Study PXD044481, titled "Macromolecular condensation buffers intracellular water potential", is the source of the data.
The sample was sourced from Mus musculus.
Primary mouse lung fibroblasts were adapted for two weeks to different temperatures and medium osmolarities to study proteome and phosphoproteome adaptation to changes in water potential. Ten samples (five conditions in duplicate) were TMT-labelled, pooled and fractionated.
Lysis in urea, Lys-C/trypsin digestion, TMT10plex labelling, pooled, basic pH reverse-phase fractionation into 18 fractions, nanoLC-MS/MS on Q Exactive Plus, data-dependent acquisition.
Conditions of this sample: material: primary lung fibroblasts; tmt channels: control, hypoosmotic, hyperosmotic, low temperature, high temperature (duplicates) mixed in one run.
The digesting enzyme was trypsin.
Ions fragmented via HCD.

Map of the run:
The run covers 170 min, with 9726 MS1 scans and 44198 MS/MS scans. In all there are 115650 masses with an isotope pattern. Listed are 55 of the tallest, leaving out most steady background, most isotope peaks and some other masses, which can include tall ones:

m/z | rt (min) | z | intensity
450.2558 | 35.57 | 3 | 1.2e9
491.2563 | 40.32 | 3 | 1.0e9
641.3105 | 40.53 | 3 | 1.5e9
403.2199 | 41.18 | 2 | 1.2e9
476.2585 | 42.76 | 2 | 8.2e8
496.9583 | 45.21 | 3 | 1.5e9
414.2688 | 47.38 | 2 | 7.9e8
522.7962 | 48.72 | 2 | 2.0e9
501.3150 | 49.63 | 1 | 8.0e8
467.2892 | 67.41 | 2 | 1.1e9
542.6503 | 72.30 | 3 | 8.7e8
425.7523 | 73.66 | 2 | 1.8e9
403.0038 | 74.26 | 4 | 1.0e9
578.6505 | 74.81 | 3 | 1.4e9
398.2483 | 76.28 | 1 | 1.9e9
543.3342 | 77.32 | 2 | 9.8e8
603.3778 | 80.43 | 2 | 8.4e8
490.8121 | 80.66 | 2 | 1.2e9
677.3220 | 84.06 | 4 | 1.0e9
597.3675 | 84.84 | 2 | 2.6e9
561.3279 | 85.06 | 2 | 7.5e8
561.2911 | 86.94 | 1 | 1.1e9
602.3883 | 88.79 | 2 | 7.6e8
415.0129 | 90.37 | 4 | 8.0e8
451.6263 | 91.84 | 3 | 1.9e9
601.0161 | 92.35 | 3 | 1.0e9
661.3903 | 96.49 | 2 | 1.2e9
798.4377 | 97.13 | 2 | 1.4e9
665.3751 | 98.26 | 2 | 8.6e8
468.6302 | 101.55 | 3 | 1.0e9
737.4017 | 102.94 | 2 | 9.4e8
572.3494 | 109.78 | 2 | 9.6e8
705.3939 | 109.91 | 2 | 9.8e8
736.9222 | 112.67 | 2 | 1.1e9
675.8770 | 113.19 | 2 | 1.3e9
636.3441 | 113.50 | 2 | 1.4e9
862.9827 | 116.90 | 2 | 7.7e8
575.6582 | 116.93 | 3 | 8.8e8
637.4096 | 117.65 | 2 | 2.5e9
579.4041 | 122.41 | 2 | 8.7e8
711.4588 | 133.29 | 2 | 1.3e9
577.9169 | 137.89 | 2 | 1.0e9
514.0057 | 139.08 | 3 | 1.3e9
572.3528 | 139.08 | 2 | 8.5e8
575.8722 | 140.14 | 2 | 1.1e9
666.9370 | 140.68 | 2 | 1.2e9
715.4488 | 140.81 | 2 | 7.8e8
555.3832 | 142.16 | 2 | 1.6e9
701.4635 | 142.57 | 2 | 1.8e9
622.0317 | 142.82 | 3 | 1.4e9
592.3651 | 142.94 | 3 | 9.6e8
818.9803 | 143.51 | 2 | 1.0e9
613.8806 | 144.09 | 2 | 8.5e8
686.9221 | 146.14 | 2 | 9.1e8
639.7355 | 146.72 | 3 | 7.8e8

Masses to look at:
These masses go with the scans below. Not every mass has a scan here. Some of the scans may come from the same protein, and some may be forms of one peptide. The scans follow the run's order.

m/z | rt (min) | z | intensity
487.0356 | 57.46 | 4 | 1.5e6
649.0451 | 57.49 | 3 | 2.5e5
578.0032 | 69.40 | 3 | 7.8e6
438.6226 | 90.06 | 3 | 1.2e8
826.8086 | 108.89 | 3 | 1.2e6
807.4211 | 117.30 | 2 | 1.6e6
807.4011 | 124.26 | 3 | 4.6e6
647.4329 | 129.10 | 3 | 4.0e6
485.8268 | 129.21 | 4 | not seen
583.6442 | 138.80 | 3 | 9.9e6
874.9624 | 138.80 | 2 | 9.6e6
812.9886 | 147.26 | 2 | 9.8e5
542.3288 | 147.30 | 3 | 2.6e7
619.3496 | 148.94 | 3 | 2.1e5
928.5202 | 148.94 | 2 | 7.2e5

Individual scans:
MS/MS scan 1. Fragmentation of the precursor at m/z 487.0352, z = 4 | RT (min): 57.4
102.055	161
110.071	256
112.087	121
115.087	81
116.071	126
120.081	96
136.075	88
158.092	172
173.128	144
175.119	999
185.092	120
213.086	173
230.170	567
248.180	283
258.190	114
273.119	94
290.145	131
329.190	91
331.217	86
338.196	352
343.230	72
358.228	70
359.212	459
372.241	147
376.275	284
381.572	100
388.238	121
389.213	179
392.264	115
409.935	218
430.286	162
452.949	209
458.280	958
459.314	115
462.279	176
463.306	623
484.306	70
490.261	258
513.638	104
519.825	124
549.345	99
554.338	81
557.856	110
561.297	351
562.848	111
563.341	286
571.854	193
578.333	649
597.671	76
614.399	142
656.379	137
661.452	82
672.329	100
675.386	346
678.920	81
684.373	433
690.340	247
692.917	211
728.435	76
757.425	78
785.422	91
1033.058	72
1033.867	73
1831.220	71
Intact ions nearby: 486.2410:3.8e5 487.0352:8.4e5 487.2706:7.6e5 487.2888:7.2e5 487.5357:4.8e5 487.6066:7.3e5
Interpreted peaks: 175.12 -> y1 +R, 290.15 -> y2 +D, 389.21 -> y3 +V, 490.26 -> y4 +T, 561.30 -> y5 +A, 690.34 -> y6 +E, 571.85 -> b7(2+), 381.57 -> b7(3+), 692.92 -> b9(2+) +LE, 462.28 -> b9(3+), 728.44 -> b10(2+) +A, 158.09 -> y1-NH3, 273.12 -> y2-NH3, 672.33 -> y6-H2O, 392.26 -> b3-NH3(2+), 484.31 -> b5-NH3(2+), 519.83 -> b6-NH3(2+), 562.85 -> b7-H2O(2+), 563.34 -> b7-NH3(2+), 102.06 -> Imm-E, 112.09 -> Imm-R-NH3, 230.17 -> cleaved tag
Possible sequences:
1. (+229.16)-GRK(+229.16)PSASLEATVDR	confident, 99%
Protein: Small ribosomal subunit protein mS31 (Mrps31, Q61733)

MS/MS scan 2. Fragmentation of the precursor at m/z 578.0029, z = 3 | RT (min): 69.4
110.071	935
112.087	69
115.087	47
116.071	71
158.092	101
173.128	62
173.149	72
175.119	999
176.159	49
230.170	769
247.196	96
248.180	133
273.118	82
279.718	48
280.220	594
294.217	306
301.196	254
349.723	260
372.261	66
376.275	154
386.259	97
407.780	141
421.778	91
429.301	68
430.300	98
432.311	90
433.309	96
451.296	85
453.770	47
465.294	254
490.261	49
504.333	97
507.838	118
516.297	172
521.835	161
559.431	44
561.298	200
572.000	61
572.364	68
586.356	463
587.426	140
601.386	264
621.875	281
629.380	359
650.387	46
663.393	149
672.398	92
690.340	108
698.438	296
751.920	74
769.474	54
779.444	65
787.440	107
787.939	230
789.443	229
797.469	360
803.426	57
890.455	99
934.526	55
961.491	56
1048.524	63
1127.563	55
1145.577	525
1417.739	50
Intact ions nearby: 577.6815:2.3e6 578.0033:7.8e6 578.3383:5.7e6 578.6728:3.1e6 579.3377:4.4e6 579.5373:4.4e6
Compared with scan 1, this peptide measures about 213.12 Da lighter. Recurring here: scan 1's y1, y4, y5 and y6. Moved by the same mass, divided by the ion's charge: scan 1's b7(2+) to 465.29 (b5(2+) here), b9(2+) to 586.36 (b7(2+) here), b10(2+) to 621.88 (b8(2+) here).
Interpreted peaks: 175.12 -> y1 +R, 490.26 -> y4 +TVD, 561.30 -> y5 +A, 690.34 -> y6 +E, 803.43 -> y7 +L, 890.46 -> y8 +S, 961.49 -> y9 +A, 1048.52 -> y10 +S, 1145.58 -> y11 +P, 587.43 -> b1 +(+229.16)-K(+229.16), 294.22 -> b1(2+), 386.26 -> b3(2+) +PS, 421.78 -> b4(2+) +A, 465.29 -> b5(2+) +S, 521.84 -> b6(2+) +L, 586.36 -> b7(2+) +E, 621.88 -> b8(2+) +A, 672.40 -> b9(2+) +T, 779.44 -> b11(2+) +VD, 158.09 -> y1-NH3, 273.12 -> y2-NH3, 1127.56 -> y11-H2O, 663.39 -> b9-H2O(2+), 559.43 -> a1, 572.00 -> prec-H2O(3+), 112.09 -> Imm-R-NH3, 230.17 -> cleaved tag
Possible sequences:
1. (+229.16)-K(+229.16)PSASLEATVDR	confident, 99%
Protein: Small ribosomal subunit protein mS31 (Mrps31, Q61733)
Likely also present: (+229.16)-QSALPAHVPPQK(+229.16)/3 at m/z 577.68, with 376.28 -> y1, 504.33 -> y2, 516.30 -> b3, 601.39 -> y3, 629.38 -> b4, 698.44 -> y4, 797.47 -> b6, 934.53 -> b7

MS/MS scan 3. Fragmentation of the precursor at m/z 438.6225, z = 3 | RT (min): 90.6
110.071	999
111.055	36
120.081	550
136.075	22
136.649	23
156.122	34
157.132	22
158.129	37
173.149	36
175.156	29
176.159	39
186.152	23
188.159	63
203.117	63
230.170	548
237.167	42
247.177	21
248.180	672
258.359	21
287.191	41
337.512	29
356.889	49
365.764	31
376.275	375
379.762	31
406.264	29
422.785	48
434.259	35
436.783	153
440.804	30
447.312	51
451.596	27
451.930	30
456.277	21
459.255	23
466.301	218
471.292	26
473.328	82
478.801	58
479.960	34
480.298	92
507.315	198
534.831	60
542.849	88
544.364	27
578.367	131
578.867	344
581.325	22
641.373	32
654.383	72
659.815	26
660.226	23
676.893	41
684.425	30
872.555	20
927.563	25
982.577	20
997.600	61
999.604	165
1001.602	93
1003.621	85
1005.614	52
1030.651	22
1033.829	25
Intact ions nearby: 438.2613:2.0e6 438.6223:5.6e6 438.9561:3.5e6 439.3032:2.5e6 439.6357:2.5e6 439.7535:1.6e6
Interpreted peaks: -
Possible sequences: none found

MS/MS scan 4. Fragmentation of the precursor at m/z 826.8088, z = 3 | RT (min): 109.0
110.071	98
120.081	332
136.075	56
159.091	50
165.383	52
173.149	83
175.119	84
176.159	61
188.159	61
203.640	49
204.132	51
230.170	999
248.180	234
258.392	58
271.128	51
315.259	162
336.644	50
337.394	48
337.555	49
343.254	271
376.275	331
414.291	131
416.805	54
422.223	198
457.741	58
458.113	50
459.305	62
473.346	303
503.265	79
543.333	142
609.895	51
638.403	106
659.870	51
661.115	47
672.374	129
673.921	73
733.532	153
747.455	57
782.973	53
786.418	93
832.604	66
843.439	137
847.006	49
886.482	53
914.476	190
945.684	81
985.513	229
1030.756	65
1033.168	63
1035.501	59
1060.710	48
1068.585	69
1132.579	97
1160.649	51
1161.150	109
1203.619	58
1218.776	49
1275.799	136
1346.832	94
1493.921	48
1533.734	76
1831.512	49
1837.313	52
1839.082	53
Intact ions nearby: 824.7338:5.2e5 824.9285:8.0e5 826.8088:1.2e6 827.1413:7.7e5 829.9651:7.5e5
Interpreted peaks: 376.28 -> y1 +K(+229.16), 733.53 -> y2 +K(+229.16), 832.60 -> y3 +V, 416.81 -> y3(2+), 945.68 -> y4 +L, 473.35 -> y4(2+), 1060.71 -> y5 +D, 1218.78 -> y7 +GT, 609.90 -> y7(2+), 1275.80 -> y8 +G, 638.40 -> y8(2+), 1346.83 -> y9 +A, 673.92 -> y9(2+), 747.46 -> y10(2+) +F, 782.97 -> y11(2+) +A, 847.01 -> y13(2+) +GA, 1068.59 -> y17(2+), 343.25 -> b1 +(+229.16)-I, 414.29 -> b2 +A, 543.33 -> b3 +E, 672.37 -> b4 +E, 786.42 -> b5 +N, 843.44 -> b6 +G, 914.48 -> b7 +A, 985.51 -> b8 +A, 1132.58 -> b9 +F, 1203.62 -> b10 +A, 1533.73 -> b14, 315.26 -> a1, 886.48 -> a7, 120.08 -> Imm-F, 230.17 -> cleaved tag
Possible sequences:
1. (+229.16)-IAEENGAAFAGGTDLVK(+229.16)K(+229.16)	confident, 99%
Protein: Large ribosomal subunit protein uL1m (Mrpl1, Q99N96)

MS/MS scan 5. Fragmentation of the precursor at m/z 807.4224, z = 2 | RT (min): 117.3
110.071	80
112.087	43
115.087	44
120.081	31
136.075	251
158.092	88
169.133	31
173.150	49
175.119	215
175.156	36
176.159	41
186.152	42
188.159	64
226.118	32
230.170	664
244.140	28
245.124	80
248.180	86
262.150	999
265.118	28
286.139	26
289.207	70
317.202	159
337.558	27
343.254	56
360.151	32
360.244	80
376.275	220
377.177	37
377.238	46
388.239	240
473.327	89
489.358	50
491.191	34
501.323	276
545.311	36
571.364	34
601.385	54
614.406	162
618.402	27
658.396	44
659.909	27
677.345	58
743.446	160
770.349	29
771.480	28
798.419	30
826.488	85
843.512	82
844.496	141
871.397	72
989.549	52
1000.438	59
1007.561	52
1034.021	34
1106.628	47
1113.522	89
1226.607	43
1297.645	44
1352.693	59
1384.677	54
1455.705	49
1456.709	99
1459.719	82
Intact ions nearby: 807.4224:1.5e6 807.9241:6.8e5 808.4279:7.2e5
Interpreted peaks: 175.12 -> y1 +R, 262.15 -> y2 +S, 377.18 -> y3 +D, 770.35 -> y6 +YVM, 871.40 -> y7 +T, 1000.44 -> y8 +E, 1113.52 -> y9 +I, 1226.61 -> y10 +I, 1297.65 -> y11 +A, 317.20 -> b1 +(+229.16)-S, 388.24 -> b2 +A, 501.32 -> b3 +I, 614.41 -> b4 +I, 743.45 -> b5 +E, 844.50 -> b6 +T, 1007.56 -> b7 +Y, 1106.63 -> b8 +V, 1352.69 -> b10 +MD, 158.09 -> y1-NH3, 244.14 -> y2-H2O, 245.12 -> y2-NH3, 360.15 -> y3-NH3, 491.19 -> y4-NH3, 826.49 -> b6-H2O, 989.55 -> b7-H2O, 289.21 -> a1, 360.24 -> a2, 473.33 -> a3, 798.42 -> prec-H2O(2+), 265.12 -> internal-TY, 112.09 -> Imm-R-NH3, 136.08 -> Imm-Y, 230.17 -> cleaved tag
Possible sequences:
1. (+229.16)-SAIIETYVMDSR	confident, 99%
Protein: GRIP1-associated protein 1 (Gripap1, Q8VD04)
Likely also present: (+229.16)-LVESLPQEIK(+229.16)/2 at m/z 807.50, with 376.28 -> y1, 489.36 -> y2, 571.36 -> b3, 618.40 -> y3, 658.40 -> b4, 771.48 -> b5, 843.51 -> y5

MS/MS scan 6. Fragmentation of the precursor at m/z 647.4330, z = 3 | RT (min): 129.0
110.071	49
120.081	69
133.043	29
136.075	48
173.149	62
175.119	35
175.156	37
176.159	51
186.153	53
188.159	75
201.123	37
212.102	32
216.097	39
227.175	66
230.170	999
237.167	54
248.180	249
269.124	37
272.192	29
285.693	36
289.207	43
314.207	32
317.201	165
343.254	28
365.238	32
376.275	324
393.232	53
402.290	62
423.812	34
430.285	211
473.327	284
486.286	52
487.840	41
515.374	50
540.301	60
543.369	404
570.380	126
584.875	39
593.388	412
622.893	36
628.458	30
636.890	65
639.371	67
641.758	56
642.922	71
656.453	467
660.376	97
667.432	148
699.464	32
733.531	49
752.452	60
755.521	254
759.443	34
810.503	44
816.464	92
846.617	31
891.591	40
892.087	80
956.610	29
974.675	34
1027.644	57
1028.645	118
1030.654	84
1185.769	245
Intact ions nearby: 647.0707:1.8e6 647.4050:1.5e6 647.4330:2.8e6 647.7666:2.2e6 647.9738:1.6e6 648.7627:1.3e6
Interpreted peaks: 376.28 -> y1 +K(+229.16), 733.53 -> y2 +K(+229.16), 846.62 -> y3 +L, 423.81 -> y3(2+), 974.68 -> y5 +GA, 487.84 -> y5(2+), 1185.77 -> y7 +PN, 593.39 -> y7(2+), 642.92 -> y8(2+) +V, 699.46 -> y9(2+) +L, 317.20 -> b1 +(+229.16)-S, 430.29 -> b2 +L, 543.37 -> b3 +L, 656.45 -> b4 +L, 755.52 -> b5 +V, 584.88 -> y7-NH3(2+), 289.21 -> a1, 402.29 -> a2, 515.37 -> a3, 628.46 -> a4, 641.76 -> prec-NH3(3+), 212.10 -> internal-PN, 227.18 -> internal-LL, 269.12 -> internal-PNG, 810.50 -> internal-PNGALK(+229.16), 230.17 -> cleaved tag
Possible sequences:
1. (+229.16)-SLLLVPNGALK(+229.16)K(+229.16)	confident, 99%
Protein: COMM domain-containing protein 7 (Commd7, Q8BG94)
Likely also present: (+229.16)-YFVLYK(+229.16)PPPK(+229.16)/3 at m/z 647.07, with 473.33 -> y2, 540.30 -> b2, 570.38 -> y3, 639.37 -> b3, 667.43 -> y4, 752.45 -> b4

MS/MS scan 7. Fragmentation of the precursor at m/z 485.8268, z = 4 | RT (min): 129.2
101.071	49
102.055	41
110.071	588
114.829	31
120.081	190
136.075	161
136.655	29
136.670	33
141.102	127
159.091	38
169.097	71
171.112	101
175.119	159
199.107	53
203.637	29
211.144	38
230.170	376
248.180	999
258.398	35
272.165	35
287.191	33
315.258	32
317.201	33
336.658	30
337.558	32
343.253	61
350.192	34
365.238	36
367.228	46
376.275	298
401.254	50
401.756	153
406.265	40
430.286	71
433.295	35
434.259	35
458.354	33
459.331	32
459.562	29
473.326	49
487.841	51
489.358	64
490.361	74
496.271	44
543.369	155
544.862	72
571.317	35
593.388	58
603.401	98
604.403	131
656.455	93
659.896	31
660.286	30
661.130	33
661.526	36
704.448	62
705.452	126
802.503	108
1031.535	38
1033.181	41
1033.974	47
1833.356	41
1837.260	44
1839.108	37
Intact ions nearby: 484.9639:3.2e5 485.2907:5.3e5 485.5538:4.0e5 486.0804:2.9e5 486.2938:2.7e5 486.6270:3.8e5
The same neutral mass as scan 6, in a different charge state and at about the same time. Shared peaks include scan 6's b1, b2, b3, b4, y1, y5(2+) and y7(2+).
Interpreted peaks: 376.28 -> y1 +K(+229.16), 459.33 -> y4(2+) +ALK(+229.16), 487.84 -> y5(2+) +G, 544.86 -> y6(2+) +N, 593.39 -> y7(2+) +P, 317.20 -> b1 +(+229.16)-S, 430.29 -> b2 +L, 543.37 -> b3 +L, 656.46 -> b4 +L, 230.17 -> cleaved tag
Possible sequences:
1. (+229.16)-SLLLVPNGALK(+229.16)K(+229.16)	probable, 90%
Protein: COMM domain-containing protein 7 (Commd7, Q8BG94)

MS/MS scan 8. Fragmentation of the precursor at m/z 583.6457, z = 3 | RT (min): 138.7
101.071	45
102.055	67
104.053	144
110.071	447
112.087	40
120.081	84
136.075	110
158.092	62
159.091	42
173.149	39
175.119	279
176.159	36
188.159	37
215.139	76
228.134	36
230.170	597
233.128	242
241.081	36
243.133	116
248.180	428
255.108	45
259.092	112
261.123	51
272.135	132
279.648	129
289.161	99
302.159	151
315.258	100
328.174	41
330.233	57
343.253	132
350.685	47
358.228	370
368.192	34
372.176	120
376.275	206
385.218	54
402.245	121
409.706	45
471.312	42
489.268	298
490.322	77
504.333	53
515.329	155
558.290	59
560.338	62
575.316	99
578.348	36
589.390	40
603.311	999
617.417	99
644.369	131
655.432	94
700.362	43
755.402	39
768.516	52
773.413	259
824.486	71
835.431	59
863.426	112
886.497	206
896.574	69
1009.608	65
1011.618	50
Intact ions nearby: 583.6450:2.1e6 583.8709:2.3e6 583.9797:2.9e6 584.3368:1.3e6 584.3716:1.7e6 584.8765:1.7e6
Interpreted peaks: 175.12 -> y1 +R, 289.16 -> y2 +N, 402.25 -> y3 +L, 515.33 -> y4 +I, 644.37 -> y5 +E, 773.41 -> y6 +E, 886.50 -> y7 +I, 358.23 -> b1 +(+229.16)-Q, 489.27 -> b2 +M, 603.31 -> b3 +N, 700.36 -> b4 +P, 863.43 -> b5 +Y, 158.09 -> y1-NH3, 272.14 -> y2-NH3, 385.22 -> y3-NH3, 755.40 -> y6-H2O, 330.23 -> a1, 575.32 -> a3, 835.43 -> a5, 215.14 -> internal-IE-CO, 228.13 -> internal-LN, 233.13 -> internal-PY-CO, 241.08 -> internal-EE-H2O, 243.13 -> internal-IE, 259.09 -> internal-EE, 261.12 -> internal-PY, 372.18 -> internal-IEE, 101.07 -> Imm-Q, 102.06 -> Imm-E, 104.05 -> Imm-M, 112.09 -> Imm-R-NH3, 136.08 -> Imm-Y, 230.17 -> cleaved tag
Possible sequences:
1. (+229.16)-QMNPYIEEILNR	confident, 99%
Protein: Exportin-T (Xpot, Q9CRT8)

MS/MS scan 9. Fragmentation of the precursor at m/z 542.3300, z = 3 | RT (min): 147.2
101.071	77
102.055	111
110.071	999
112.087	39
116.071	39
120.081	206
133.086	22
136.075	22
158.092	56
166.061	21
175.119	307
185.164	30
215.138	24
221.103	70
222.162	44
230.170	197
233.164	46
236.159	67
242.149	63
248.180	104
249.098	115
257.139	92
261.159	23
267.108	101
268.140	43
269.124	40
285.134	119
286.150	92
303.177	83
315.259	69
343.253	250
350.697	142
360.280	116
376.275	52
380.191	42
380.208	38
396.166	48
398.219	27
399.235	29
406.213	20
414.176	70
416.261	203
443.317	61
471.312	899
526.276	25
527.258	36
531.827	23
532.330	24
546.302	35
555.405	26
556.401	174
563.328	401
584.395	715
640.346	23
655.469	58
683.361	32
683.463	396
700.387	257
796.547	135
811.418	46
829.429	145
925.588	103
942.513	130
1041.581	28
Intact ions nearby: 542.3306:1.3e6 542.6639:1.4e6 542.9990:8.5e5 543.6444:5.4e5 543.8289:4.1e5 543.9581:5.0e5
Interpreted peaks: 175.12 -> y1 +R, 303.18 -> y2 +Q, 416.26 -> y3 +L, 563.33 -> y4 +F, 700.39 -> y5 +H, 350.70 -> y5(2+), 829.43 -> y6 +E, 942.51 -> y7 +L, 1041.58 -> y8 +V, 343.25 -> b1 +(+229.16)-L, 471.31 -> b2 +Q, 584.40 -> b3 +L, 683.46 -> b4 +V, 796.55 -> b5 +L, 925.59 -> b6 +E, 531.83 -> b7(2+) +H, 158.09 -> y1-NH3, 286.15 -> y2-NH3, 399.24 -> y3-NH3, 546.30 -> y4-NH3, 683.36 -> y5-NH3, 811.42 -> y6-H2O, 406.21 -> y6-H2O(2+), 315.26 -> a1, 443.32 -> a2, 556.40 -> a3, 655.47 -> a4, 233.16 -> internal-FL-CO, 242.15 -> internal-QL, 249.10 -> internal-EH-H2O, 257.14 -> internal-HF-CO, 261.16 -> internal-FL, 267.11 -> internal-EH, 285.13 -> internal-HF, 380.19 -> internal-LEH, 396.17 -> internal-EHF-H2O, 398.22 -> internal-HFL, 414.18 -> internal-EHF, 526.28 -> internal-HFLQ, 527.26 -> internal-LEHF, 101.07 -> Imm-Q, 102.06 -> Imm-E, 110.07 -> Imm-H, 112.09 -> Imm-R-NH3, 120.08 -> Imm-F, 230.17 -> cleaved tag, 532.33 -> b7(2+) iso1
Possible sequences:
1. (+229.16)-LQLVLEHFLQR	confident, 99%
Protein: RUS family member 1 (Rusf1, Q91W34)

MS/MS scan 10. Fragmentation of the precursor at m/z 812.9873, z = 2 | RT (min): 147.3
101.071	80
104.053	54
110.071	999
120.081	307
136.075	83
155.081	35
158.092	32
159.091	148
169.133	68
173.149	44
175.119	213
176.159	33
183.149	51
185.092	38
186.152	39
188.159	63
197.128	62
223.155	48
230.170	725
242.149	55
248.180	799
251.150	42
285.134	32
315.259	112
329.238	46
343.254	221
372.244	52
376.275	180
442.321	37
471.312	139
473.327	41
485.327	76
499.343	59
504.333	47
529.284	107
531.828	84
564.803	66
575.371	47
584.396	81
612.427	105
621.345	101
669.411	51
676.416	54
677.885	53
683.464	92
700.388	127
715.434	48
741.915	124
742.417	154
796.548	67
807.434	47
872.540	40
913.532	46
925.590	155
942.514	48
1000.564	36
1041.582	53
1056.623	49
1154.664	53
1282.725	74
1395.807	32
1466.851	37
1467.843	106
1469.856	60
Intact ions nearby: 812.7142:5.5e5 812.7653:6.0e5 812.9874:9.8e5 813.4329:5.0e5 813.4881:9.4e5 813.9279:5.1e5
The same neutral mass as scan 9, in a different charge state and at about the same time. The peaks in common include scan 9's b4, b5, b6, b7(2+), y1, y5, y7 and y8.
Interpreted peaks: 175.12 -> y1 +R, 700.39 -> y5, 942.51 -> y7 +LE, 1041.58 -> y8 +V, 1154.66 -> y9 +L, 1282.73 -> y10 +Q, 343.25 -> b1 +(+229.16)-L, 471.31 -> b2 +Q, 584.40 -> b3 +L, 683.46 -> b4 +V, 796.55 -> b5 +L, 925.59 -> b6 +E, 531.83 -> b7(2+) +H, 158.09 -> y1-NH3, 315.26 -> a1, 101.07 -> Imm-Q, 110.07 -> Imm-H, 120.08 -> Imm-F, 230.17 -> cleaved tag
Possible sequences:
1. (+229.16)-LQLVLEHFLQR	confident, 99%
Protein: RUS family member 1 (Rusf1, Q91W34)

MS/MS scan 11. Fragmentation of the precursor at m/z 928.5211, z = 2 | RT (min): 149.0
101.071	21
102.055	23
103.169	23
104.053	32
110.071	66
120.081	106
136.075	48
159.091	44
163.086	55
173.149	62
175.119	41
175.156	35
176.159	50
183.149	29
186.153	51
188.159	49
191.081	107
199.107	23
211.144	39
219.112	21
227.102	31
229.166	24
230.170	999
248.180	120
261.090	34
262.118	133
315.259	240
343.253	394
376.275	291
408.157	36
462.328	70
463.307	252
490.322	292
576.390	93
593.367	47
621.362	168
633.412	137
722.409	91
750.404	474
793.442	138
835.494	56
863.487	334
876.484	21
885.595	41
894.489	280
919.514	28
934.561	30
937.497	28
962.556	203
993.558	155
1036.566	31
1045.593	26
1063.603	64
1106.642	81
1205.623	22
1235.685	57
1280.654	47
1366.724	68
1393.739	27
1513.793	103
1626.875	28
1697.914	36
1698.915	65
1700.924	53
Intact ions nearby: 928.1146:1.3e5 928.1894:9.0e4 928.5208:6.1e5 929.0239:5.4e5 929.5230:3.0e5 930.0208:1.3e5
Interpreted peaks: 376.28 -> y1 +K(+229.16), 463.31 -> y2 +S, 576.39 -> y3 +L, 633.41 -> y4 +G, 793.44 -> y5 +C(+57.02), 894.49 -> y6 +T, 993.56 -> y7 +V, 1106.64 -> y8 +L, 1235.69 -> y9 +E, 1366.72 -> y10 +M, 1513.79 -> y11 +F, 343.25 -> b1 +(+229.16)-L, 490.32 -> b2 +F, 621.36 -> b3 +M, 750.40 -> b4 +E, 863.49 -> b5 +L, 962.56 -> b6 +V, 1063.60 -> b7 +T, 1280.65 -> b9 +C(+57.02)G, 1393.74 -> b10 +L, 876.48 -> y6-H2O, 1045.59 -> b7-H2O, 1205.62 -> b8-H2O, 315.26 -> a1, 462.33 -> a2, 593.37 -> a3, 722.41 -> a4, 835.49 -> a5, 934.56 -> a6, 919.51 -> prec-H2O(2+), 261.09 -> internal-ME, 408.16 -> internal-FME, 102.06 -> Imm-E, 104.05 -> Imm-M, 120.08 -> Imm-F, 230.17 -> cleaved tag
Possible sequences:
1. (+229.16)-LFMELVTC(+57.02)GLSK(+229.16)	confident, 99%
Protein: Small ribosomal subunit protein mS31 (Mrps31, Q61733)

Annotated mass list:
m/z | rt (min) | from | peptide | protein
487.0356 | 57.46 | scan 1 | (+229.16)-GRK(+229.16)PSASLEATVDR | Mrps31
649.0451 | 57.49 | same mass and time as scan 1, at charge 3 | (+229.16)-GRK(+229.16)PSASLEATVDR | Mrps31
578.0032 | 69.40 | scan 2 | (+229.16)-K(+229.16)PSASLEATVDR | Mrps31
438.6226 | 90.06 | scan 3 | unlabelled | -
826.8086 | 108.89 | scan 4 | (+229.16)-IAEENGAAFAGGTDLVK(+229.16)K(+229.16) | Mrpl1
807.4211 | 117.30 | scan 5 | (+229.16)-SAIIETYVMDSR | Gripap1
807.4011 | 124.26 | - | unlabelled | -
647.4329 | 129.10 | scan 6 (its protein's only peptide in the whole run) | (+229.16)-SLLLVPNGALK(+229.16)K(+229.16) | Commd7 (rests on one peptide)
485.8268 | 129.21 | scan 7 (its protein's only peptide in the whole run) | (+229.16)-SLLLVPNGALK(+229.16)K(+229.16) | Commd7 (rests on one peptide)
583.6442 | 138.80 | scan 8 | (+229.16)-QMNPYIEEILNR | Xpot
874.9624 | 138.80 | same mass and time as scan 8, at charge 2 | (+229.16)-QMNPYIEEILNR | Xpot
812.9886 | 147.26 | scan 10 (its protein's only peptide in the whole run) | (+229.16)-LQLVLEHFLQR | Rusf1 (rests on one peptide)
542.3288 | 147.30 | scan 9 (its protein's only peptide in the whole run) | (+229.16)-LQLVLEHFLQR | Rusf1 (rests on one peptide)
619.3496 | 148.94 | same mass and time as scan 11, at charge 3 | (+229.16)-LFMELVTC(+57.02)GLSK(+229.16) | Mrps31
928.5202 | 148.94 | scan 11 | (+229.16)-LFMELVTC(+57.02)GLSK(+229.16) | Mrps31

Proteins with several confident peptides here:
- Scans 1, 2 and 11: 3 peptides of Small ribosomal subunit protein mS31 (Mrps31, Q61733). These scans cover residues 111-124 and 338-349 of its 384 residues.